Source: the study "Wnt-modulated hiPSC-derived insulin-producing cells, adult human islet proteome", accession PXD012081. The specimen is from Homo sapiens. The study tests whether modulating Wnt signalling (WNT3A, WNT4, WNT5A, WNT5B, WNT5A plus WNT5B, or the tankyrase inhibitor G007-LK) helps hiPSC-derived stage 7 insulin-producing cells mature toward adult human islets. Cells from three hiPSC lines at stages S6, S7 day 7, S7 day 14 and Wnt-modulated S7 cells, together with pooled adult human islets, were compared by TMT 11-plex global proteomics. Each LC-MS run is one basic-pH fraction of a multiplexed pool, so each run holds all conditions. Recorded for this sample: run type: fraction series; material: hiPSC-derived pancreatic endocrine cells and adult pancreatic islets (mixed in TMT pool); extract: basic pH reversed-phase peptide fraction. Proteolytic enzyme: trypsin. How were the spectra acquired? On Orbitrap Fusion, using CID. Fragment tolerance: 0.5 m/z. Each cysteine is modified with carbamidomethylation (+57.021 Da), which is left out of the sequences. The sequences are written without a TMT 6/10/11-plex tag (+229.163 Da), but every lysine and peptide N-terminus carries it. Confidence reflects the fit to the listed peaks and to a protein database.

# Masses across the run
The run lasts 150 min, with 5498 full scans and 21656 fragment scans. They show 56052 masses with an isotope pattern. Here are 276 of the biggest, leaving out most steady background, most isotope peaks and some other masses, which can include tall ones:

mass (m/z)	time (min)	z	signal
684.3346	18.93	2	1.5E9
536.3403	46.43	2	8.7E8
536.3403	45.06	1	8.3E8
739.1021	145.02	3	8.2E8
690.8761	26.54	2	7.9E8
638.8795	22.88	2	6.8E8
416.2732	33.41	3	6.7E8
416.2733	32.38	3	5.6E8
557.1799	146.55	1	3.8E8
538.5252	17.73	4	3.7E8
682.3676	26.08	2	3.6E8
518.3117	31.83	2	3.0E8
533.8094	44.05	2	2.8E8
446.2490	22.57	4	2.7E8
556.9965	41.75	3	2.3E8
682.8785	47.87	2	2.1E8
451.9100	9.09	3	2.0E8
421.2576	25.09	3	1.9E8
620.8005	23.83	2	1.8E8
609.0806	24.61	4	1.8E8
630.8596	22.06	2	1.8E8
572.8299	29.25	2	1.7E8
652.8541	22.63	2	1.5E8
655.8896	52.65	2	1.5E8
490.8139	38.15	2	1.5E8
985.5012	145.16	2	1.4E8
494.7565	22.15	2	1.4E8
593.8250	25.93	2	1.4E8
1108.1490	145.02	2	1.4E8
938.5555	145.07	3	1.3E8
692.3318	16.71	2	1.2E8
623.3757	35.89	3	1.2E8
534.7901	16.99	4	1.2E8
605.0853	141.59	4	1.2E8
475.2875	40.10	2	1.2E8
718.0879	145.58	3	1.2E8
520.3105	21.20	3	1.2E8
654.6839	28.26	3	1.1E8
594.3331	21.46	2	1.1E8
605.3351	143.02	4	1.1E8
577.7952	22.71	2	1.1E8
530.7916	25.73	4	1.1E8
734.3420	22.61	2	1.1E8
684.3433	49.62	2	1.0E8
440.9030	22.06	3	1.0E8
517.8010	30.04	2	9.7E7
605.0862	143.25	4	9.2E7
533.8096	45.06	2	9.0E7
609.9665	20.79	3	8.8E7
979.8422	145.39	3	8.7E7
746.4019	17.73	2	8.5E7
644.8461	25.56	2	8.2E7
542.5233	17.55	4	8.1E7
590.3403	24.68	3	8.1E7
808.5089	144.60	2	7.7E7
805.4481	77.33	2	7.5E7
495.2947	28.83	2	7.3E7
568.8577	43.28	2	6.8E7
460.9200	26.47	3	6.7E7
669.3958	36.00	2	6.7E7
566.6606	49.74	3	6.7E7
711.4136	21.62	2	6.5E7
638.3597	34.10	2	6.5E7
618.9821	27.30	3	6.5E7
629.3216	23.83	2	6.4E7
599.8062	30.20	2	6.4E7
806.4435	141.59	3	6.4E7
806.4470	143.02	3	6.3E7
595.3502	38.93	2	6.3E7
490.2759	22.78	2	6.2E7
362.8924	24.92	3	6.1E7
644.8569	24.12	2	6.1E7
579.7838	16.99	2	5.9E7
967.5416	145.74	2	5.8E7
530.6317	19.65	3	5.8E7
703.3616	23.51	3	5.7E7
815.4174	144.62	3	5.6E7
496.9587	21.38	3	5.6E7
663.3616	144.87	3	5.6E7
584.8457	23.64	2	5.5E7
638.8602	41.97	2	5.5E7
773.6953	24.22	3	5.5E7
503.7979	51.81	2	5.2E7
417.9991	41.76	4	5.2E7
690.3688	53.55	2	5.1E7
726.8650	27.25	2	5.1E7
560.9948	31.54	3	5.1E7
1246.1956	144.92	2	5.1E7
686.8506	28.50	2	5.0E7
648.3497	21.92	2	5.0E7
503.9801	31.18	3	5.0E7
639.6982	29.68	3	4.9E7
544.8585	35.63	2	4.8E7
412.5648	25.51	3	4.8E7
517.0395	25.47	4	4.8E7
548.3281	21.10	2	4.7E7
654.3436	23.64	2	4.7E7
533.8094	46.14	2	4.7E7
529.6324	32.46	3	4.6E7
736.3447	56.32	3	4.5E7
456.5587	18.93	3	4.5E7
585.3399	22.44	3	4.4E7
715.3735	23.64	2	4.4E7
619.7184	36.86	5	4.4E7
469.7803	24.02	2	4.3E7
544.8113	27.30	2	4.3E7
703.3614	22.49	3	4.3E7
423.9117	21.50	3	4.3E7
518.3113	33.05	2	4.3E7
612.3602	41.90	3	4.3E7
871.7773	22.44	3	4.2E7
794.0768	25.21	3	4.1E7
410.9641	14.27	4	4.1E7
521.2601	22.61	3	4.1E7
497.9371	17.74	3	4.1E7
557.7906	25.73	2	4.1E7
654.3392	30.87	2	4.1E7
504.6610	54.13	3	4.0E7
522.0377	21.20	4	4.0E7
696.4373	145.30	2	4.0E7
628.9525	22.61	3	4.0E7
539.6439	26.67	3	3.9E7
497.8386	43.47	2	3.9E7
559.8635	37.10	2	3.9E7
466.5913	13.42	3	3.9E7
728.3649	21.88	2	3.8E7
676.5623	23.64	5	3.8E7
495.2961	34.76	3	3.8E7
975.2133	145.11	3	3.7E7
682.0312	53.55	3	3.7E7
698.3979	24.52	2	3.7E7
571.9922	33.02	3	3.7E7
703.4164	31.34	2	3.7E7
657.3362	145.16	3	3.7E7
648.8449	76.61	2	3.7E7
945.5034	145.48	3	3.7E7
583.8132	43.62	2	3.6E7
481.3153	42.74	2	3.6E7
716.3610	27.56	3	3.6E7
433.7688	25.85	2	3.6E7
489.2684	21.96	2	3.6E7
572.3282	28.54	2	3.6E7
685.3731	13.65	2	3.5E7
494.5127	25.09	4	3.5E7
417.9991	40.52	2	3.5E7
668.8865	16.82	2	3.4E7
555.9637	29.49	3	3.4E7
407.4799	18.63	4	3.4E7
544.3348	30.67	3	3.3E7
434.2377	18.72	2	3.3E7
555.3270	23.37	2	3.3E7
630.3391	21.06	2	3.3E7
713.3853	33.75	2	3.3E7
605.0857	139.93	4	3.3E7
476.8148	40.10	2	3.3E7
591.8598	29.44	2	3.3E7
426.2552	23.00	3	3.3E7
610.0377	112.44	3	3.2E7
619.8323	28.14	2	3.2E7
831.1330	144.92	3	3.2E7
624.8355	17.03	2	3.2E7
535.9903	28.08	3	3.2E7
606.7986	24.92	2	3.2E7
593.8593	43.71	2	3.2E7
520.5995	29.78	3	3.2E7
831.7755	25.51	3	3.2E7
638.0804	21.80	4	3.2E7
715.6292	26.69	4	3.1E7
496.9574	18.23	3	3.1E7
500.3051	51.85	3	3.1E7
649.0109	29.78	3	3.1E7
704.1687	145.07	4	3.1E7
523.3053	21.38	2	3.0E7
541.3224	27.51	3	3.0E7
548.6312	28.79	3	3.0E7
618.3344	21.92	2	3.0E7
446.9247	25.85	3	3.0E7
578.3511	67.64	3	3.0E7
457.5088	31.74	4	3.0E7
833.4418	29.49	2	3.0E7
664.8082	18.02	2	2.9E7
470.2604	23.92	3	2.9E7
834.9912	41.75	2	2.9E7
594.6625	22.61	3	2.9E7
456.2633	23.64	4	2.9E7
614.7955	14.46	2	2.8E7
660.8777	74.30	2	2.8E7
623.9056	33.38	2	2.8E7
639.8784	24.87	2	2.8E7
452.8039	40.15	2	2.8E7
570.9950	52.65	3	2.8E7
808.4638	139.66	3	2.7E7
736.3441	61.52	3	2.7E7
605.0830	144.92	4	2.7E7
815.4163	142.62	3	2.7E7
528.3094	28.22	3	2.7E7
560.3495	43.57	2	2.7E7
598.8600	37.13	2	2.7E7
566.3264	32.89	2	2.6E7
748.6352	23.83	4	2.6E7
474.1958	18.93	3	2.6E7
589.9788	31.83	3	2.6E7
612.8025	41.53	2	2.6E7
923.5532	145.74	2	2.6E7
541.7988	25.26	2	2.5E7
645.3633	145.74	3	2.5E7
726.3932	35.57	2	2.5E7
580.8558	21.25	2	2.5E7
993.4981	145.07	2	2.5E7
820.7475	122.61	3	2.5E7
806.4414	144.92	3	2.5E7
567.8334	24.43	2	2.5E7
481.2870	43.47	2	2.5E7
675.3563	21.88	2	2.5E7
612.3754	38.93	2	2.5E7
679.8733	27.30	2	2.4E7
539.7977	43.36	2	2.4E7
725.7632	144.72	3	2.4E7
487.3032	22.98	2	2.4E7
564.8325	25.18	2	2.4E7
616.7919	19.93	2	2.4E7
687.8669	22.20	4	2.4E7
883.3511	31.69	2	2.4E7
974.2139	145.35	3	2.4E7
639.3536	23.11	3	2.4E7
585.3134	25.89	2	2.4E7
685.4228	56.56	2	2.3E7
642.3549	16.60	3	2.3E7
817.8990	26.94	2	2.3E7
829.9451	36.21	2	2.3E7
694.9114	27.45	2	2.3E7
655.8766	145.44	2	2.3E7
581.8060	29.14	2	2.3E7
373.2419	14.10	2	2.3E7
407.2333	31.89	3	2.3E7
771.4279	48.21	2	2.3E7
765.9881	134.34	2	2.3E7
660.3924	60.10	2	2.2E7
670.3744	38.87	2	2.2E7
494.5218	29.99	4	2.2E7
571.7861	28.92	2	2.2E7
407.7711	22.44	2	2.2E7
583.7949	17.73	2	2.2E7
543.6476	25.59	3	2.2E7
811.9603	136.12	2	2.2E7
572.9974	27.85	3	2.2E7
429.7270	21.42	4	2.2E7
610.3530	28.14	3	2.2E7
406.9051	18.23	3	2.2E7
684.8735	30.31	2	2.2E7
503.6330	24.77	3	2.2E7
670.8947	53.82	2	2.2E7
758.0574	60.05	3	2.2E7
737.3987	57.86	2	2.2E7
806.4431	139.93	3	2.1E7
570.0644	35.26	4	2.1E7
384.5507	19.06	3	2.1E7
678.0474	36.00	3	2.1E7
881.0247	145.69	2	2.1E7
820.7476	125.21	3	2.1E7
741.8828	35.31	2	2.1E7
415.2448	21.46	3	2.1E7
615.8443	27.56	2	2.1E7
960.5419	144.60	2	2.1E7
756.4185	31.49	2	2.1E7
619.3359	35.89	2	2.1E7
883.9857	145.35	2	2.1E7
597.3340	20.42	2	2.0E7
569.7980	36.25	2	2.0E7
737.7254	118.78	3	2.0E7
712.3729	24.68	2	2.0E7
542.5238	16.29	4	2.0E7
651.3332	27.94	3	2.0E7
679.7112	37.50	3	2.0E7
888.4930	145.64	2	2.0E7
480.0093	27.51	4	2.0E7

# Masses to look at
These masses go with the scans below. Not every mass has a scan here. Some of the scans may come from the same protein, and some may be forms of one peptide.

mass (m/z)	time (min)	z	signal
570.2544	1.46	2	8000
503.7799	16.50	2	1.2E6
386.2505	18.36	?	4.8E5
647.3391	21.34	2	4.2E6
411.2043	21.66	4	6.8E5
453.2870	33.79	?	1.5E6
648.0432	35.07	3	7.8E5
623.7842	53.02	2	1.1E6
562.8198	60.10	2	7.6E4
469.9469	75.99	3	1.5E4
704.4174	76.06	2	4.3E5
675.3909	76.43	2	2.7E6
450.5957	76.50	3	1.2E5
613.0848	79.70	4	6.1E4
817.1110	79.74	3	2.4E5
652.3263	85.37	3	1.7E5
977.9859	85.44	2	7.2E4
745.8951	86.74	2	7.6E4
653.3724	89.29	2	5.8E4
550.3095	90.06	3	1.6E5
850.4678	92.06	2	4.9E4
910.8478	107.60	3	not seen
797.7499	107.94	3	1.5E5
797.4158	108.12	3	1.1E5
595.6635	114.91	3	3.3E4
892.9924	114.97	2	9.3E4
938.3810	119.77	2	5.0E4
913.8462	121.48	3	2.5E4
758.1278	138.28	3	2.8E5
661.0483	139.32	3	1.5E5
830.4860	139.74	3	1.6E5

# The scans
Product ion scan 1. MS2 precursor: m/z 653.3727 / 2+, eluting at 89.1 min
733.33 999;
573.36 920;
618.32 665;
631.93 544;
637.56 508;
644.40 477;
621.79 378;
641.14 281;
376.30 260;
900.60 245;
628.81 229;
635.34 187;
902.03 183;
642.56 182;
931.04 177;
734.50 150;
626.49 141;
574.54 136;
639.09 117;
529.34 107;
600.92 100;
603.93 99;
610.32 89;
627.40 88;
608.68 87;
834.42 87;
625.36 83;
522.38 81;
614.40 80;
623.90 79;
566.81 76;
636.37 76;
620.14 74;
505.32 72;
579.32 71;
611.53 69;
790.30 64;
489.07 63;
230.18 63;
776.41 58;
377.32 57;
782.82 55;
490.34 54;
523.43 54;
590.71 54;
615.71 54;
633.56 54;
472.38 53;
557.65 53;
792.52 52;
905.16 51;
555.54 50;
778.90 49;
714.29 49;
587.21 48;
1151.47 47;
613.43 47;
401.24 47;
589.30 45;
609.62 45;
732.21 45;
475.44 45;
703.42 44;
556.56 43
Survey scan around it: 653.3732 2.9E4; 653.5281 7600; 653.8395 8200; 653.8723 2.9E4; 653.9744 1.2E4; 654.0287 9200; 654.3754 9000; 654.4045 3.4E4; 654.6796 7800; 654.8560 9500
Peak annotations: 472.38: y4; 573.36: y5; 401.24: y7++; 505.32: b3; 618.32: b4; 733.33: b5; 834.42: b6; 644.40: parent-H2O++; 574.54: y5 iso1; 734.50: b5 iso1
Proposed sequence: GFALDTPSLR
Assignment confidence: 95%
Source protein: Elongin BC and Polycomb repressive complex 2-associated protein (EPOP, A6NHQ4)

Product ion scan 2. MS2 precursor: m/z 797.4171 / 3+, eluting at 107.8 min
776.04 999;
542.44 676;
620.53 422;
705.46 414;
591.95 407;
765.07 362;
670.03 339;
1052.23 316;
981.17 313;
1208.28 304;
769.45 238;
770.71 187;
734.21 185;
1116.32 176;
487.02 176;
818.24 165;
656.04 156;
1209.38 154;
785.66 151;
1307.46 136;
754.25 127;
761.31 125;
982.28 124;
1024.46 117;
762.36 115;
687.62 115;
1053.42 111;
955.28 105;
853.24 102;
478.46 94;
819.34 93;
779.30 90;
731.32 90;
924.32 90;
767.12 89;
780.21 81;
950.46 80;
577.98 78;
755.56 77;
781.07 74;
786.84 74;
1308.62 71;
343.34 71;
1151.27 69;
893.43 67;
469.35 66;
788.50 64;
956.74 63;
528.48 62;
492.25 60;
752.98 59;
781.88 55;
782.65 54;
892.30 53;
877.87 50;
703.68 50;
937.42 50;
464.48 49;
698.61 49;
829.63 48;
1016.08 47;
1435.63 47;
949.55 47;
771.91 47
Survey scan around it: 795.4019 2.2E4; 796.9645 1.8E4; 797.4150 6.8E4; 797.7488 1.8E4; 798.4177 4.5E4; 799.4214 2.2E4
Peak annotations: 754.25: y6; 853.24: y7; 924.32: y8; 981.17: y9; 1052.23: y10; 1151.27: y11; 1208.28: y12; 1307.46: y13; 1435.63: y14; 1024.46: y20++; 731.32: b5; 818.24: b6; 955.28: b7; 478.46: b7++; 542.44: b8++; 591.95: b9++; 620.53: b10++; 670.03: b11++; 705.46: b12++; 734.21: b13++; 769.45: b14++; 892.30: b16++; 950.46: b17++; 937.42: b7-H2O; 819.34: b6 iso1; 982.28: y9 iso1; 1053.42: y10 iso1; 1209.38: y12 iso1; 1308.62: y13 iso1
Proposed sequence: LPGYASHQVGVAGAVFDESTR
Assignment confidence: 99%
Source protein: Nucleoside diphosphate-linked moiety X motif 6 (NUDT6, P53370)

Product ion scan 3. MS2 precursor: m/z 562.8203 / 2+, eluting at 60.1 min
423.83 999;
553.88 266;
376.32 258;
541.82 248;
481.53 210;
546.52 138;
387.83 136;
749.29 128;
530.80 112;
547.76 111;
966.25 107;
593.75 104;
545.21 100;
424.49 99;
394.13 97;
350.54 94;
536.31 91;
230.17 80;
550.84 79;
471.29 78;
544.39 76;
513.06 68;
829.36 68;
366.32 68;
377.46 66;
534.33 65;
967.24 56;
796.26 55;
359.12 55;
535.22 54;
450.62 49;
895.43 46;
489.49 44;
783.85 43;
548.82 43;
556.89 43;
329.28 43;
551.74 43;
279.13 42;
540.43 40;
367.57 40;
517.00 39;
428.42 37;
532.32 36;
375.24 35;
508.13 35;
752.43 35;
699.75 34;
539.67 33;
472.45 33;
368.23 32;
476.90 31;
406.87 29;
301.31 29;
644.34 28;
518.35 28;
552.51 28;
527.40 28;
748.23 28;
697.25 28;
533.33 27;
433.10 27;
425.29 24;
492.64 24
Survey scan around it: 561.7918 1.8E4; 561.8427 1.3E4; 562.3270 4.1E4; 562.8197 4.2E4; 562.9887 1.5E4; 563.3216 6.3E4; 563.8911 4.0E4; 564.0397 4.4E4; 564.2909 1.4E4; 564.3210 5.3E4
Peak annotations: -
Proposed sequence: none found

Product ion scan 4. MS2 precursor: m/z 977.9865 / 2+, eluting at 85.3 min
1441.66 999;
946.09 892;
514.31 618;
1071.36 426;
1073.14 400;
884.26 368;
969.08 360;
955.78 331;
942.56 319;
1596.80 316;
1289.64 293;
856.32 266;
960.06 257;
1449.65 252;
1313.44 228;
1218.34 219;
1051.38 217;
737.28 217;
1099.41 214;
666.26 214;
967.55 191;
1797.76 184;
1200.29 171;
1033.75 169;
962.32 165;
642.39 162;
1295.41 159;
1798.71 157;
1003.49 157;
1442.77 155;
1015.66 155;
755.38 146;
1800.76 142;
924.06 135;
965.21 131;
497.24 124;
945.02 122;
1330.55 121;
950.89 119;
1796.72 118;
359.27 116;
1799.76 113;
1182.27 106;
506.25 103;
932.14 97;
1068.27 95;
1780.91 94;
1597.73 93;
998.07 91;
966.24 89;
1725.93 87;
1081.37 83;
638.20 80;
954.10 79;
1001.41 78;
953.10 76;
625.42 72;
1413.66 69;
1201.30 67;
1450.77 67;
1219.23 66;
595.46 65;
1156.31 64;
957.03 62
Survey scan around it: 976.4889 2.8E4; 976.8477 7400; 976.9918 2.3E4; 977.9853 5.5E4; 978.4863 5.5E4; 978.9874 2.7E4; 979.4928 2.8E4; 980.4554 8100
Peak annotations: 514.31: y4; 642.39: y5; 755.38: y6; 1071.36: y9; 1218.34: y10; 1289.64: y11; 1449.65: y12; 1596.80: y13; 359.27: b1; 506.25: b2; 666.26: b3; 737.28: b4; 884.26: b5; 1099.41: b7; 1200.29: b8; 1313.44: b9; 1441.66: b10; 1780.91: b13; 497.24: y4-NH3; 625.42: y5-NH3; 1081.37: b7-H2O; 1295.41: b9-H2O; 638.20: a3; 1413.66: a10; 856.32: y7 or a5; 969.08: parent-H2O++; 1201.30: b8 iso1; 1219.23: y10 iso1; 1442.77: b10 iso1; 1450.77: y12 iso1; 1597.73: y13 iso1
Proposed sequence: EFCAFSQTLQPQNR
Assignment confidence: 99%
Source protein: Serine/threonine-protein phosphatase 4 regulatory subunit 3B (PPP4R3B, Q5MIZ7) (or a close relative)

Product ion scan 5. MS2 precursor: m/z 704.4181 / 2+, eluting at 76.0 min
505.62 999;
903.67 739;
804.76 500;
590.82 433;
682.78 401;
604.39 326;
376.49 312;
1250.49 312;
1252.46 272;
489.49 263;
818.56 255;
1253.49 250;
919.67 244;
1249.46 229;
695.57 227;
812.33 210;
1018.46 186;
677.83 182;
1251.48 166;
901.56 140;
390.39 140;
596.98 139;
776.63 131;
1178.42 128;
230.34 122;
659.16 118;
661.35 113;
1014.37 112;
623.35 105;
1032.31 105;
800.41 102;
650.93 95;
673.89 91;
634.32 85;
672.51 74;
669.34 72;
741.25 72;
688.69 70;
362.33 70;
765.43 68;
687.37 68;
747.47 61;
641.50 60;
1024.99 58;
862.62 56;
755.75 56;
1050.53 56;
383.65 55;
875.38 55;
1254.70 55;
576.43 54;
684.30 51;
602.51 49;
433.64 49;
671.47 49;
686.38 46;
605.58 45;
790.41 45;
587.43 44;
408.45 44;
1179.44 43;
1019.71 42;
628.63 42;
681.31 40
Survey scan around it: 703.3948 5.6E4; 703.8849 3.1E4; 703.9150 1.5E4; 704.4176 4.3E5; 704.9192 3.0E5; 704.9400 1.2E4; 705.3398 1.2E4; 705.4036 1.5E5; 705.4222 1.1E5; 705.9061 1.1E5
Peak annotations: 376.49: y1; 489.49: y2; 804.76: y5; 903.67: y6; 390.39: b1; 604.39: b3; 818.56: b5; 919.67: b6; 587.43: b3-NH3; 901.56: b6-H2O; 362.33: a1; 576.43: a3; 695.57: parent-H2O++; 605.58: b3 iso1
Proposed sequence: CDVTLTLK
Assignment confidence: 98%
Source protein: NBAS subunit of NRZ tethering complex (NBAS, A2RRP1)

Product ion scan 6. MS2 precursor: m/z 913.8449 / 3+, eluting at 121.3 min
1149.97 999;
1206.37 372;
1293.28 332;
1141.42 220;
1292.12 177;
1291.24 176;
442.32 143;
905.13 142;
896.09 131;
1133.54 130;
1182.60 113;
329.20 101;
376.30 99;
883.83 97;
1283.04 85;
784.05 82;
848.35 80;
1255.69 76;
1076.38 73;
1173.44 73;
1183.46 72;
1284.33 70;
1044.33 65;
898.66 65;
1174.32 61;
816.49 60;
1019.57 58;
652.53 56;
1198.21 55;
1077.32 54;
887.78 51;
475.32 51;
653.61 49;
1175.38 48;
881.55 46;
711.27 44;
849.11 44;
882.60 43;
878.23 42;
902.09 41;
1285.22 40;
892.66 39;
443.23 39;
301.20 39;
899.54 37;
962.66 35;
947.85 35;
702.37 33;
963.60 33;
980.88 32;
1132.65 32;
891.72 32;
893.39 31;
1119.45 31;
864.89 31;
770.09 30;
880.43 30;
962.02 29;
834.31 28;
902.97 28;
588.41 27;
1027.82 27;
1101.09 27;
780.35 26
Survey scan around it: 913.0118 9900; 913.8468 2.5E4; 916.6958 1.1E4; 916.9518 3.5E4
Peak annotations: 376.30: y1; 475.32: y2; 588.41: y3; 702.37: y4; 816.49: y5; 1101.09: y16++; 1149.97: y17++; 1206.37: y18++; 329.20: b1; 442.32: b2; 652.53: b4; 780.35: b5; 784.05: b11++; 848.35: b12++; 962.66: b14++; 1019.57: b15++; 1133.54: b17++; 1182.60: b18++; 301.20: a1; 443.23: b2 iso1
Proposed sequence: VIPIQCNIRNEEEVNNLVK
Assignment confidence: 99%
Source protein: Peroxisomal trans-2-enoyl-CoA reductase (PECR, Q9BY49)

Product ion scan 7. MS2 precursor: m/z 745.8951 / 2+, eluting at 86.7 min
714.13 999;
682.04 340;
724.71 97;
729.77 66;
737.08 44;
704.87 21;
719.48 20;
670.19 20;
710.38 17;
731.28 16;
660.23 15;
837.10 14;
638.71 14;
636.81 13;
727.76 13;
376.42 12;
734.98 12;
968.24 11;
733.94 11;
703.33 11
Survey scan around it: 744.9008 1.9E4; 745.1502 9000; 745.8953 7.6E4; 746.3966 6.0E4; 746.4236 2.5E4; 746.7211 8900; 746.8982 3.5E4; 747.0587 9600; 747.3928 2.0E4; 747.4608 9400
Peak annotations: 724.71: b4; 737.08: parent-H2O++
Proposed sequence: M[+15.9949]FAEIMM[+15.9949]K
Assignment confidence: 65%
Other candidates: M[+15.9949]FAEIM[+15.9949]MK (confidence 15%); MFAEIM[+15.9949]M[+15.9949]K (confidence 5%)
These differ only in where the modification sits.
Source protein: U4/U6 small nuclear ribonucleoprotein Prp31 (PRPF31, Q8WWY3)

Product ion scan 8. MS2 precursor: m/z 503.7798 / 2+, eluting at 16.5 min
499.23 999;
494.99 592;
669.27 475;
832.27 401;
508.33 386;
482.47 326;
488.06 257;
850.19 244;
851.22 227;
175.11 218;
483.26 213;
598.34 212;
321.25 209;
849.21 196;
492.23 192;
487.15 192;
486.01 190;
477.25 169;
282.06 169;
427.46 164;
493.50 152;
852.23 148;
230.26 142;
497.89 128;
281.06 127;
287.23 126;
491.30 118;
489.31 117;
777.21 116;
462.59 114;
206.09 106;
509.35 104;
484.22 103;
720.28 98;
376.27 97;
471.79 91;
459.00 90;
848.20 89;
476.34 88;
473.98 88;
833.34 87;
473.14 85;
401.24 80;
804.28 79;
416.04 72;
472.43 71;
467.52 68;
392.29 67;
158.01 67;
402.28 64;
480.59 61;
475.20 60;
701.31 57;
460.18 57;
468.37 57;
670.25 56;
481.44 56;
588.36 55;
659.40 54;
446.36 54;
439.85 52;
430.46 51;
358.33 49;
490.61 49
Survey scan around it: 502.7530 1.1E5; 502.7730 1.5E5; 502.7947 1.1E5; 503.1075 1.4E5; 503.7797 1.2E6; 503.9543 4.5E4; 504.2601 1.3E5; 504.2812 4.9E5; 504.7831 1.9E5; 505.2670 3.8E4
Peak annotations: 175.11: y1; 508.33: y4; 720.28: y6; 287.23: b1; 499.23: b3; 598.34: b4; 669.27: b5; 158.01: y1-NH3; 494.99: parent-H2O++; 509.35: y4 iso1; 670.25: b5 iso1
Proposed sequence: GPDVAYR
Assignment confidence: 95%
Source protein: Collagen alpha-1(V) chain (COL5A1, P20908)

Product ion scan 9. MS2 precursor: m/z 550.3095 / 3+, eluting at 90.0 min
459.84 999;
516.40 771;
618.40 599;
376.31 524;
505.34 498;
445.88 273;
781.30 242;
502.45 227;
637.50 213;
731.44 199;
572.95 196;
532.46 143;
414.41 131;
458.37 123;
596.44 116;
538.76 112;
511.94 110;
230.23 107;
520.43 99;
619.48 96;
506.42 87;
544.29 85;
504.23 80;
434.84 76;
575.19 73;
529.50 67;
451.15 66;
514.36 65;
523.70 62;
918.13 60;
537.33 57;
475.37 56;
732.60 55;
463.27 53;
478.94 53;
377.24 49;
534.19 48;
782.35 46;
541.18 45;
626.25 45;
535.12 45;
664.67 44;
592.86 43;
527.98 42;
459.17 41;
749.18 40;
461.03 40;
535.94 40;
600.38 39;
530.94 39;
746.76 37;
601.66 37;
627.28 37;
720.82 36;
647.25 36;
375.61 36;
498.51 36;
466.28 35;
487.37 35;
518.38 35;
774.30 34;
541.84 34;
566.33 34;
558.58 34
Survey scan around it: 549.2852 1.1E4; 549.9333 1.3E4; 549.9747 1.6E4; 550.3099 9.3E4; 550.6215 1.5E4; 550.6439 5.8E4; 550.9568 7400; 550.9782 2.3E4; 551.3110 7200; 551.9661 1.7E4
Peak annotations: 376.31: y1; 505.34: y2; 618.40: y3; 731.44: y4; 434.84: y5++; 596.44: y7++; 458.37: b2; 781.30: b4; 459.84: b5++; 516.40: b6++; 572.95: b7++; 637.50: b8++; 600.38: y3-H2O; 544.29: parent-H2O+++; 377.24: y1 iso1; 506.42: y2 iso1; 619.48: y3 iso1; 732.60: y4 iso1; 782.35: b4 iso1
Proposed sequence: IDYCHLIEK
Assignment confidence: 99%
Source protein: DNA topoisomerase 2-binding protein 1 (TOPBP1, Q92547)

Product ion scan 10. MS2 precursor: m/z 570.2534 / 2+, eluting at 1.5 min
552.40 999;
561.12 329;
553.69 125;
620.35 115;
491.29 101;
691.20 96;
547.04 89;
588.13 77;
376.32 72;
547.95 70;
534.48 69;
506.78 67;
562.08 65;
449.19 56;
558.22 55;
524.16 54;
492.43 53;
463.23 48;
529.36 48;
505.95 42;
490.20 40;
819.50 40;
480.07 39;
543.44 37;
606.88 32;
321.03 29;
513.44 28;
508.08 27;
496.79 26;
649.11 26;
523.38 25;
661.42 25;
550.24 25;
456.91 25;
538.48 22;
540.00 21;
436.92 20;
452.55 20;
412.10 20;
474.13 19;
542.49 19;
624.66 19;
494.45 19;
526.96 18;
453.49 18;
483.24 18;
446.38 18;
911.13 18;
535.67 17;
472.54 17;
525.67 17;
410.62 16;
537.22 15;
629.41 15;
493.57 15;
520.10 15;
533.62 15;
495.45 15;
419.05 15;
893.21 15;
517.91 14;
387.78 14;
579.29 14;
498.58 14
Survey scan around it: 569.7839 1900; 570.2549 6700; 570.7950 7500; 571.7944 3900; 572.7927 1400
Peak annotations: -
Proposed sequence: not identified

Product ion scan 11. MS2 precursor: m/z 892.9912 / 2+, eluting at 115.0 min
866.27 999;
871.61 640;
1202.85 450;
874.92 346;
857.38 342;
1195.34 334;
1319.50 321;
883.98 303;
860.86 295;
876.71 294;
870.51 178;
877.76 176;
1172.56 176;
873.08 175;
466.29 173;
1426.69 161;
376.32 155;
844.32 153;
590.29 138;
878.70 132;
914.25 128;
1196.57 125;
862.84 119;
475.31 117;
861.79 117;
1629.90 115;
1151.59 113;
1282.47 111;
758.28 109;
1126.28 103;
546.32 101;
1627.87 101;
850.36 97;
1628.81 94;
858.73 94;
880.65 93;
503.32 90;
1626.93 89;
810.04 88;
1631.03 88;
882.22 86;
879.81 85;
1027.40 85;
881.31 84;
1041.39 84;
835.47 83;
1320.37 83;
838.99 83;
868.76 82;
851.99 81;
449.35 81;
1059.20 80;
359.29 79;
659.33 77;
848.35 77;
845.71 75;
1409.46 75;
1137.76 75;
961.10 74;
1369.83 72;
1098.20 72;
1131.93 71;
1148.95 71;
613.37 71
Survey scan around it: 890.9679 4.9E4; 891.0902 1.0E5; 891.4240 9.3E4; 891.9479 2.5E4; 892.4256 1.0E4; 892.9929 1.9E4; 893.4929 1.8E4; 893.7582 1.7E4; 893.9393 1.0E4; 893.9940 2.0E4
Peak annotations: 466.29: y4; 613.37: y5; 914.25: y8; 1027.40: y9; 1195.34: y11; 1282.47: y12; 1369.83: y13; 1426.69: y14; 359.29: b1; 503.32: b3; 590.29: b4; 758.28: b6; 871.61: b7; 1172.56: b10; 1319.50: b11; 1041.39: b9-H2O; 475.31: a3; 659.33: a5; 883.98: parent-H2O++; 1320.37: b11 iso1
Proposed sequence: EGSSPALSTLFPPPR
Assignment confidence: 99%
Source protein: Solute carrier family 12 member 9 (SLC12A9, Q9BXP2)

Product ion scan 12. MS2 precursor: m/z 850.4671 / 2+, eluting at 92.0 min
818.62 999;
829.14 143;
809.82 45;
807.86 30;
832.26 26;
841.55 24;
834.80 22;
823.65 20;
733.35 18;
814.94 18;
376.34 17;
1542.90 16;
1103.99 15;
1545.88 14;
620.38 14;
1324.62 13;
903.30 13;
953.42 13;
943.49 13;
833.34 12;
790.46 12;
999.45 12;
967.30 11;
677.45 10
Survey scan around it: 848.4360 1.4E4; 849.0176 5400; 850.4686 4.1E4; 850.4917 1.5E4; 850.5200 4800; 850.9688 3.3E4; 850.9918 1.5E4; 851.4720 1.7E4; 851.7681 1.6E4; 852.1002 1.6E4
Peak annotations: 376.34: y1; 620.38: b3; 790.46: b5; 1324.62: b9; 841.55: parent-H2O++
Proposed sequence: YLNLGM[+15.9949]CNIK
Assignment confidence: 45%
Other candidates: YLNLGM[+15.9949]CNLK (confidence 45%)
These differ only by I and L, which have the same mass.
Source protein: Leucine-rich repeat-containing protein 4 (LRRC4, Q9HBW1) (or a close relative)

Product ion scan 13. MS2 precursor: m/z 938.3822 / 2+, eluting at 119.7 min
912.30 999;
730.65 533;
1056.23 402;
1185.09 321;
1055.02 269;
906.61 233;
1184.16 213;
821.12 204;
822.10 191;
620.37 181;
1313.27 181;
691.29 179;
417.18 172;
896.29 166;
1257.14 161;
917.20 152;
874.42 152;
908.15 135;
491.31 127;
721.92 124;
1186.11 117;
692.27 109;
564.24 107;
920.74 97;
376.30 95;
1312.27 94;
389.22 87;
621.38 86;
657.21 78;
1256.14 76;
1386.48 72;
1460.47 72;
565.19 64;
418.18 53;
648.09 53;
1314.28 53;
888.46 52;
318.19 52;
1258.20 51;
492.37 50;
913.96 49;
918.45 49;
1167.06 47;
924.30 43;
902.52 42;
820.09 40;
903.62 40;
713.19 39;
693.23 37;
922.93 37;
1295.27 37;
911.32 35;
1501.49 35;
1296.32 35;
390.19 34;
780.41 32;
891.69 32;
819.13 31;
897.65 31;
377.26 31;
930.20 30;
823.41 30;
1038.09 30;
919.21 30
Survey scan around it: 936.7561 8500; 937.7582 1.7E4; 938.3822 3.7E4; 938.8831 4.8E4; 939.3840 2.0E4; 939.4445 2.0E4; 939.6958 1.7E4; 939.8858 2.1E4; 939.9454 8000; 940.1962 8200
Peak annotations: -
Proposed sequence: unidentified

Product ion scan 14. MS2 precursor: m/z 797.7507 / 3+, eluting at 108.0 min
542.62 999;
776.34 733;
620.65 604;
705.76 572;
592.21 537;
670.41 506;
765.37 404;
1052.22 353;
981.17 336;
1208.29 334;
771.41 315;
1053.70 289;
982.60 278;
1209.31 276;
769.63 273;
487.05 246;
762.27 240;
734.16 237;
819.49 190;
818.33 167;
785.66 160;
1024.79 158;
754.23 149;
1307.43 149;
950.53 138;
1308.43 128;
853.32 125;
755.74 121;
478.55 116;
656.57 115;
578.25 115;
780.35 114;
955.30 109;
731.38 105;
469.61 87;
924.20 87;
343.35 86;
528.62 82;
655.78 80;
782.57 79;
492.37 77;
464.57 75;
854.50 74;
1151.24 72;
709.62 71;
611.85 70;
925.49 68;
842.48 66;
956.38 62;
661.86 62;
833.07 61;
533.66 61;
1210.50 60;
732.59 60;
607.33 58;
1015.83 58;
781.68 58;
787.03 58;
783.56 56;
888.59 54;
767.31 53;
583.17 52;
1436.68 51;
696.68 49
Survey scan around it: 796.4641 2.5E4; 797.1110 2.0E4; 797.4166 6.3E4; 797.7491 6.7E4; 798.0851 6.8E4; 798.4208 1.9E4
Relative to scan 2, this peptide measures about 1.00 Da heavier. The peaks in common include that scan's y7, y8, y9, y10, y11, y12, y13 and y20++.
Peak annotations: 754.23: y6; 853.32: y7; 924.20: y8; 981.17: y9; 1052.22: y10; 1151.24: y11; 1208.29: y12; 1307.43: y13; 1436.68: y14; 787.03: y15++; 1024.79: y20++; 731.38: b5; 818.33: b6; 955.30: b7; 478.55: b7++; 542.62: b8++; 592.21: b9++; 620.65: b10++; 670.41: b11++; 705.76: b12++; 734.16: b13++; 769.63: b14++; 819.49: b15++; 950.53: b17++; 709.62: y14-H2O++; 1015.83: y20-H2O++; 611.85: b10-H2O++; 696.68: b12-H2O++; 854.50: y7 iso1; 956.38: b7 iso1; 1209.31: y12 iso1; 1308.43: y13 iso1
Proposed sequence: LPGYASHQ[+0.9840]VGVAGAVFDESTR
Assignment confidence: 85%
Source protein: Nucleoside diphosphate-linked moiety X motif 6 (NUDT6, P53370)

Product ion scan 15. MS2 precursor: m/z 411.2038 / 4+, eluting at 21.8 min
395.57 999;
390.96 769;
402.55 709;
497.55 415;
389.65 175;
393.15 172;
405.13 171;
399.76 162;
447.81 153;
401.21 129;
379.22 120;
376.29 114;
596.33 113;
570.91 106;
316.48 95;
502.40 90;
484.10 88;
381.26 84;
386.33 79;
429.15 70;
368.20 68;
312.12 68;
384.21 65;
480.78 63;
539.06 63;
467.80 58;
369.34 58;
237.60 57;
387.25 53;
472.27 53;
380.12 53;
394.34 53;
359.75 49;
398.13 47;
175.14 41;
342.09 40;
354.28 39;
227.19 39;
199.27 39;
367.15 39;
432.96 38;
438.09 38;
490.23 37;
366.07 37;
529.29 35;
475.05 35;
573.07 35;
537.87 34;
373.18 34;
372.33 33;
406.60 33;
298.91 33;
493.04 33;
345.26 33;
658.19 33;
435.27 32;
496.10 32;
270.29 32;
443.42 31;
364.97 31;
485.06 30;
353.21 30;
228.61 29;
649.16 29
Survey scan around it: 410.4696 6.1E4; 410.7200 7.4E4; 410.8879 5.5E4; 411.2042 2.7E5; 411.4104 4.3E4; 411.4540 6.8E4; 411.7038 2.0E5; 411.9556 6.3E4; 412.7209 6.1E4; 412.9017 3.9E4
Peak annotations: 175.14: y1; 312.12: y2; 658.19: y4; 379.22: y5++; 447.81: y6++; 497.55: y7++; 570.91: y8++; 401.21: b2; 502.40: b3
Proposed sequence: GNTM[+15.9949]VHVCWHR
Assignment confidence: 99%
Source protein: FERM, ARHGEF and pleckstrin domain-containing protein 1 (FARP1, Q9Y4F1)

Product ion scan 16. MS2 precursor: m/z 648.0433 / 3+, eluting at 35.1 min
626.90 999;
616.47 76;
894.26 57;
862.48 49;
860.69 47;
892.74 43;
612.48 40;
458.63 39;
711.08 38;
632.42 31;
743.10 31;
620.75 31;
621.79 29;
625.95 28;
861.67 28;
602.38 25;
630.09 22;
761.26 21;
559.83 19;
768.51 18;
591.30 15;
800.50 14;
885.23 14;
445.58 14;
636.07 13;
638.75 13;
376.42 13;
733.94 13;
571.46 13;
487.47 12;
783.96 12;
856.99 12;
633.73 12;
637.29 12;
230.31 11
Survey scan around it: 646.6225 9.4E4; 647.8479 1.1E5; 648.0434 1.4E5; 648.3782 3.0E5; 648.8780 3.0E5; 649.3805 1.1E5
Peak annotations: 743.10: y9++; 632.42: b4; 761.26: b5; 862.48: b6
Proposed sequence: LDSSETTM[+15.9949]VKK
Assignment confidence: 90%
Source protein: SUMO-activating enzyme subunit 1 (SAE1, Q9UBE0)

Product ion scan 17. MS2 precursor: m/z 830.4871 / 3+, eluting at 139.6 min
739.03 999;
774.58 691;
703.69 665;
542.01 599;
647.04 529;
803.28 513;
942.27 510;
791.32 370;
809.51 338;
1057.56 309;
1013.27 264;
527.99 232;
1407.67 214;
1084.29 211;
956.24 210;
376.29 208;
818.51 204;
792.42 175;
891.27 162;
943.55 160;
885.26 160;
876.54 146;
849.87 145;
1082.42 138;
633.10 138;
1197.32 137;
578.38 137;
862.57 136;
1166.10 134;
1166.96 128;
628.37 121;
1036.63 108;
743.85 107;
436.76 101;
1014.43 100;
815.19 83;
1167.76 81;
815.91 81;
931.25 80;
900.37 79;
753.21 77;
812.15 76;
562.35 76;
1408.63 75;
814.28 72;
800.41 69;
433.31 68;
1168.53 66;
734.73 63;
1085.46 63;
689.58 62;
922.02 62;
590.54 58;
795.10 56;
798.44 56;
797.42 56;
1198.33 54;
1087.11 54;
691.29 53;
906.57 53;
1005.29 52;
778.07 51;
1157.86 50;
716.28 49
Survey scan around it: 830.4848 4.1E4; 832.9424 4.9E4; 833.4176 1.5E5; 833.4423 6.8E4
Peak annotations: 376.29: y1; 578.38: y3; 885.26: y5; 942.27: y6; 1013.27: y7; 1084.29: y8; 1197.32: y9; 1407.67: y11; 809.51: y13++; 1036.63: y15++; 1087.11: y16++; 436.76: b4++; 1082.42: b6; 542.01: b6++; 647.04: b8++; 703.69: b9++; 739.03: b10++; 774.58: b11++; 803.28: b12++; 876.54: b13++; 956.24: b14++; 1057.56: b16++; 800.41: y13-H2O++; 1014.43: y7 iso1; 1085.46: y8 iso1; 1198.33: y9 iso1; 1408.63: y11 iso1
Proposed sequence: STPKPIPILAAGFCSDK
Assignment confidence: 99%
Source protein: WD repeat-containing protein 43 (WDR43, Q15061)

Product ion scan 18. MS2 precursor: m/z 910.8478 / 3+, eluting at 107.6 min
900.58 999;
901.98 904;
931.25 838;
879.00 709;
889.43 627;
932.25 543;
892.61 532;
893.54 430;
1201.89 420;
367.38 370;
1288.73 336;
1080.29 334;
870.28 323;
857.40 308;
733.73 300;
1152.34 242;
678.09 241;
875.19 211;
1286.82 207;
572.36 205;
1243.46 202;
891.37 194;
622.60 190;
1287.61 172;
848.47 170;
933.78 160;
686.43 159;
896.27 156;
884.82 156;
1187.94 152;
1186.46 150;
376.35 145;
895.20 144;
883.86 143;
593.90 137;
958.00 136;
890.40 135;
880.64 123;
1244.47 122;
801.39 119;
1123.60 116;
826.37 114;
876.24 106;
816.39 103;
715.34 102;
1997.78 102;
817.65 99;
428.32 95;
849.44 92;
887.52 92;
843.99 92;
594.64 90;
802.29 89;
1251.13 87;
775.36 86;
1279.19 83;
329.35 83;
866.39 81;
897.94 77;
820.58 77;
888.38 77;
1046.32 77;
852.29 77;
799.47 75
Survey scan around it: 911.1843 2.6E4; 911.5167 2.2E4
Peak annotations: 376.35: y1; 733.73: y2; 367.38: y2++; 848.47: y3; 1186.46: y6; 593.90: y6++; 1243.46: y7; 622.60: y7++; 686.43: y8++; 801.39: y10++; 852.29: y11++; 900.58: y12++; 958.00: y13++; 1080.29: y15++; 1123.60: y16++; 1152.34: y17++; 1201.89: y18++; 329.35: b1; 428.32: b2; 572.36: b4; 816.39: b6; 931.25: b7; 1997.78: b17; 799.47: b6-NH3; 849.44: y3 iso1; 932.25: b7 iso1; 1244.47: y7 iso1
Proposed sequence: VVGSPFDPTTEQGPQIDKK
Assignment confidence: 99%
Source protein: Retinal dehydrogenase 2 (ALDH1A2, O94788)

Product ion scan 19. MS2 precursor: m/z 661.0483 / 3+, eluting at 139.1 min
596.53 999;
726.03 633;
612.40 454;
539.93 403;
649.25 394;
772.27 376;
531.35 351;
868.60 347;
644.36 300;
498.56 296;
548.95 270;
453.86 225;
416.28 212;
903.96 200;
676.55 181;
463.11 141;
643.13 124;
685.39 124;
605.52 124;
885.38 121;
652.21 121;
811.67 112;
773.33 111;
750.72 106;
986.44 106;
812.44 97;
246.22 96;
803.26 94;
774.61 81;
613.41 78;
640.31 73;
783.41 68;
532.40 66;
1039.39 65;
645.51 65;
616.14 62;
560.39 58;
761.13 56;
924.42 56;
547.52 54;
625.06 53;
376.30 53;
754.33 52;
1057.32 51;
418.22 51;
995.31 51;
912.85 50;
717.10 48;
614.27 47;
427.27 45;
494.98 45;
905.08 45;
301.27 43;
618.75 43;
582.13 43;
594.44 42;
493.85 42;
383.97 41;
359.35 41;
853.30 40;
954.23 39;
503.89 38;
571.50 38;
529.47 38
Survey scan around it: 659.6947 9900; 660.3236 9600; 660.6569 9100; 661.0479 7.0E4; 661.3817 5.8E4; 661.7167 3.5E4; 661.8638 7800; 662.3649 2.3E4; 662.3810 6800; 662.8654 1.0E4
Peak annotations: 246.22: y2; 359.35: y3; 416.28: y4; 531.35: y5; 644.36: y6; 772.27: y7; 885.38: y8; 986.44: y9; 493.85: y9++; 529.47: y10++; 685.39: y14++; 301.27: b1; 612.40: b4; 924.42: b8; 498.56: b9++; 548.95: b10++; 605.52: b11++; 726.03: b13++; 868.60: b16++; 903.96: b17++; 754.33: y7-H2O; 676.55: y14-H2O++; 594.44: b4-H2O; 539.93: b10-H2O++; 596.53: b11-H2O++; 774.61: b14-H2O++; 532.40: y5 iso1; 613.41: b4 iso1; 645.51: y6 iso1; 773.33: y7 iso1
Proposed sequence: APTLPGSAATLQLDGLAR
Assignment confidence: 99%
Source protein: Mediator of RNA polymerase II transcription subunit 16 (MED16, Q9Y2X0)

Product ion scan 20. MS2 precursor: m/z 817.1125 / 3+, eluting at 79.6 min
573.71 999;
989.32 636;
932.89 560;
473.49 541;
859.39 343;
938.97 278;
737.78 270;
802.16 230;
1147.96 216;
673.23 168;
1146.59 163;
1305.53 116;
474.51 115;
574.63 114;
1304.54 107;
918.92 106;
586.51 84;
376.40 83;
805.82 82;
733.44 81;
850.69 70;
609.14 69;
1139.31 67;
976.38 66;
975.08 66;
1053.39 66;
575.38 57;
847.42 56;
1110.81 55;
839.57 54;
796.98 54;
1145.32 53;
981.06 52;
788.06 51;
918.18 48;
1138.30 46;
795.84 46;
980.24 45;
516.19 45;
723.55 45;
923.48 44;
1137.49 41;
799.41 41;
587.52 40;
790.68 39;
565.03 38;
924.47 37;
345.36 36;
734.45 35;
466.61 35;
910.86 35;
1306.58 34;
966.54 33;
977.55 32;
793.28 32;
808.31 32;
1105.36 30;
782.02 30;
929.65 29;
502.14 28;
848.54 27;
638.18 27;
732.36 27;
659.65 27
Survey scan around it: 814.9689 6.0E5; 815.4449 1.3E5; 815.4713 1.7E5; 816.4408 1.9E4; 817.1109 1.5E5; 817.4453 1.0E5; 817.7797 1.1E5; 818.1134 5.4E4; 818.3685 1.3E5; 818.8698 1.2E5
Peak annotations: 376.40: y1; 473.49: y2; 586.51: y3; 733.44: y4; 938.97: y12++; 1053.39: y14++; 345.36: b1; 573.71: b6++; 673.23: b8++; 737.78: b9++; 802.16: b10++; 859.39: b11++; 932.89: b12++; 989.32: b13++; 474.51: y2 iso1; 587.52: y3 iso1; 734.45: y4 iso1
Proposed sequence: DNDKVDAQEENFLPK
Assignment confidence: 99%
Source protein: Extracellular sulfatase Sulf-2 (SULF2, Q8IWU5)

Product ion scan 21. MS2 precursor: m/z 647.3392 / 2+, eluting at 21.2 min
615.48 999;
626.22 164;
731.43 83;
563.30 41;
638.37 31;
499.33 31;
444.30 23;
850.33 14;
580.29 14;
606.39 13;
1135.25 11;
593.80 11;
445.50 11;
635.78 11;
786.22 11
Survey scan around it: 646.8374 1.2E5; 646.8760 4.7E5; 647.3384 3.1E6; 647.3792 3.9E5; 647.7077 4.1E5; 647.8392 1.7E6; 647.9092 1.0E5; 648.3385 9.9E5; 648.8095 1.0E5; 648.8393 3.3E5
Peak annotations: 444.30: y4; 731.43: y7; 563.30: b3; 850.33: b6; 638.37: parent-H2O++
Proposed sequence: AM[+15.9949]DGTEGLVR
Assignment confidence: 50%
Source protein: ATP synthase F(1) complex subunit beta, mitochondrial (ATP5F1B, P06576), if the peptide is right

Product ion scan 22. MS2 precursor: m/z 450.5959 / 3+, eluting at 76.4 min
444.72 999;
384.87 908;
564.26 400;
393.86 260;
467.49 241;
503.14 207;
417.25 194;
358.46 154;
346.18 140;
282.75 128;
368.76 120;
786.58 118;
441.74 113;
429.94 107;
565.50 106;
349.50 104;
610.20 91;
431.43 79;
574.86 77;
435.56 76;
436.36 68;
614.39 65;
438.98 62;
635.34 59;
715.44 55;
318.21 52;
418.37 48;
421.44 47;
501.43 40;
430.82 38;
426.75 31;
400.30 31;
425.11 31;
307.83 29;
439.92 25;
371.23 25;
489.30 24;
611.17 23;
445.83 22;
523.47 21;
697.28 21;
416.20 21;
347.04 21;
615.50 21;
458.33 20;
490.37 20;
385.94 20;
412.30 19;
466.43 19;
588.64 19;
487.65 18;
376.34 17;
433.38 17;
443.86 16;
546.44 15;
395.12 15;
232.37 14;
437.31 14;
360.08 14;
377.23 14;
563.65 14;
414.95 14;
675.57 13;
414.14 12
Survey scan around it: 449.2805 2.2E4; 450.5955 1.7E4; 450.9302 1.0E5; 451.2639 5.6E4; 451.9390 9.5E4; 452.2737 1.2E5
Peak annotations: 346.18: y3; 417.25: y4; 564.26: y5; 282.75: y5++; 635.34: y6; 318.21: y6++; 368.76: y7++; 614.39: b4; 715.44: b5; 358.46: b5++; 786.58: b6; 393.86: b6++; 467.49: b7++; 503.14: b8++; 349.50: b5-H2O++; 384.87: b6-H2O++; 444.72: parent-H2O+++; 418.37: y4 iso1; 615.50: b4 iso1
Proposed sequence: TAVLTAFANGR
Assignment confidence: 99%
Source protein: Actin-like protein 6A (ACTL6A, O96019) (or a close relative)

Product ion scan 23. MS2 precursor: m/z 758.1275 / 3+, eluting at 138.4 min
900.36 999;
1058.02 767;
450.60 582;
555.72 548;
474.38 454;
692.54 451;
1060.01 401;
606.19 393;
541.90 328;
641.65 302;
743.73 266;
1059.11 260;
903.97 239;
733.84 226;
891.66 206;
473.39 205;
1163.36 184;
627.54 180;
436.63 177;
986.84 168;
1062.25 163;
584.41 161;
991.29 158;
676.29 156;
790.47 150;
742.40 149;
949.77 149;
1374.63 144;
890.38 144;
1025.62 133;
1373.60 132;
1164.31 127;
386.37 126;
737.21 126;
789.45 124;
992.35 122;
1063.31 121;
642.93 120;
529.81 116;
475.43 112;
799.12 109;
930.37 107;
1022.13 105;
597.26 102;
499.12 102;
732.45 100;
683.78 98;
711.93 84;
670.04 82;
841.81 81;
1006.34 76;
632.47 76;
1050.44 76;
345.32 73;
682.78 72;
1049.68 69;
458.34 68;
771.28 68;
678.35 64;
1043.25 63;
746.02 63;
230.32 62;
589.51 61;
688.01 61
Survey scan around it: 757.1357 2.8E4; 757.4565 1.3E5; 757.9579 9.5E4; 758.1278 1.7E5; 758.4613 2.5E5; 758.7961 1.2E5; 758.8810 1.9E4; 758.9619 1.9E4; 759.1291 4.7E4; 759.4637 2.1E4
Peak annotations: 474.38: y4; 676.29: y6; 789.45: y7; 890.38: y8; 991.29: y9; 1062.25: y10; 1163.36: y11; 1373.60: y13; 930.37: y15++; 986.84: y16++; 450.60: b4++; 555.72: b6++; 606.19: b7++; 641.65: b8++; 799.12: b11++; 900.36: b13++; 949.77: b14++; 1006.34: b15++; 1049.68: b16++; 436.63: y8-H2O++; 678.35: y13-H2O++; 632.47: b8-H2O++; 682.78: b9-H2O++; 742.40: b10++ or y14-H2O++; 475.43: y4 iso1; 992.35: y9 iso1; 1063.31: y10 iso1; 1164.31: y11 iso1
Proposed sequence: ALKQPLTATTLSDVLSR
Assignment confidence: 99%
Source protein: Protein furry homolog-like (FRYL, O94915)

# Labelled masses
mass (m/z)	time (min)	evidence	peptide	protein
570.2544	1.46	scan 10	unknown	-
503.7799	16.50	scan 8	GPDVAYR	COL5A1
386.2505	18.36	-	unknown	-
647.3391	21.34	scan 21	AM[+15.9949]DGTEGLVR (uncertain)	ATP5F1B, if the peptide is right
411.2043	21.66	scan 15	GNTM[+15.9949]VHVCWHR	FARP1
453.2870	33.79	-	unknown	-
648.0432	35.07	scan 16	LDSSETTM[+15.9949]VKK	SAE1
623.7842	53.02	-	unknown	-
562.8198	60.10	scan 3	unknown	-
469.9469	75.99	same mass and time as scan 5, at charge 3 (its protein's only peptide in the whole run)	CDVTLTLK	NBAS (rests on one peptide)
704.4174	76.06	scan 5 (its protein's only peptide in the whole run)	CDVTLTLK	NBAS (rests on one peptide)
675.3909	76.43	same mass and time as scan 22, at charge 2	TAVLTAFANGR	ACTL6A (or a close relative)
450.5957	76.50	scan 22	TAVLTAFANGR	ACTL6A (or a close relative)
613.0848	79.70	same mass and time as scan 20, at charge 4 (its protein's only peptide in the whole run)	DNDKVDAQEENFLPK	SULF2 (rests on one peptide)
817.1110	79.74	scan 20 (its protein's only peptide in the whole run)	DNDKVDAQEENFLPK	SULF2 (rests on one peptide)
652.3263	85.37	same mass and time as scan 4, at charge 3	EFCAFSQTLQPQNR	PPP4R3B (or a close relative)
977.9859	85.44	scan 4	EFCAFSQTLQPQNR	PPP4R3B (or a close relative)
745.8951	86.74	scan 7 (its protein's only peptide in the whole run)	M[+15.9949]FAEIMM[+15.9949]K (site uncertain)	PRPF31 (rests on one peptide)
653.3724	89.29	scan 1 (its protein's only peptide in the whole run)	GFALDTPSLR	EPOP (rests on one peptide)
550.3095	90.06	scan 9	IDYCHLIEK	TOPBP1
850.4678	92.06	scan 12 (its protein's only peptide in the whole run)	YLNLGM[+15.9949]CNIK (I or L uncertain)	LRRC4 (or a close relative) (rests on one peptide)
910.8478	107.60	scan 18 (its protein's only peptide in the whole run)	VVGSPFDPTTEQGPQIDKK	ALDH1A2 (rests on one peptide)
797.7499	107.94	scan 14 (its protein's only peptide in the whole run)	LPGYASHQ[+0.9840]VGVAGAVFDESTR	NUDT6 (rests on one peptide)
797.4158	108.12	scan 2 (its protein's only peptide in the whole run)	LPGYASHQVGVAGAVFDESTR	NUDT6 (rests on one peptide)
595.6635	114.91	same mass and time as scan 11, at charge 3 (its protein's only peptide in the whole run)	EGSSPALSTLFPPPR	SLC12A9 (rests on one peptide)
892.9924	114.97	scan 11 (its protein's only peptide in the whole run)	EGSSPALSTLFPPPR	SLC12A9 (rests on one peptide)
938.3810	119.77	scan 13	unknown	-
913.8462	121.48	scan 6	VIPIQCNIRNEEEVNNLVK	PECR
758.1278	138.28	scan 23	ALKQPLTATTLSDVLSR	FRYL
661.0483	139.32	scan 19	APTLPGSAATLQLDGLAR	MED16
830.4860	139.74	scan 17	STPKPIPILAAGFCSDK	WDR43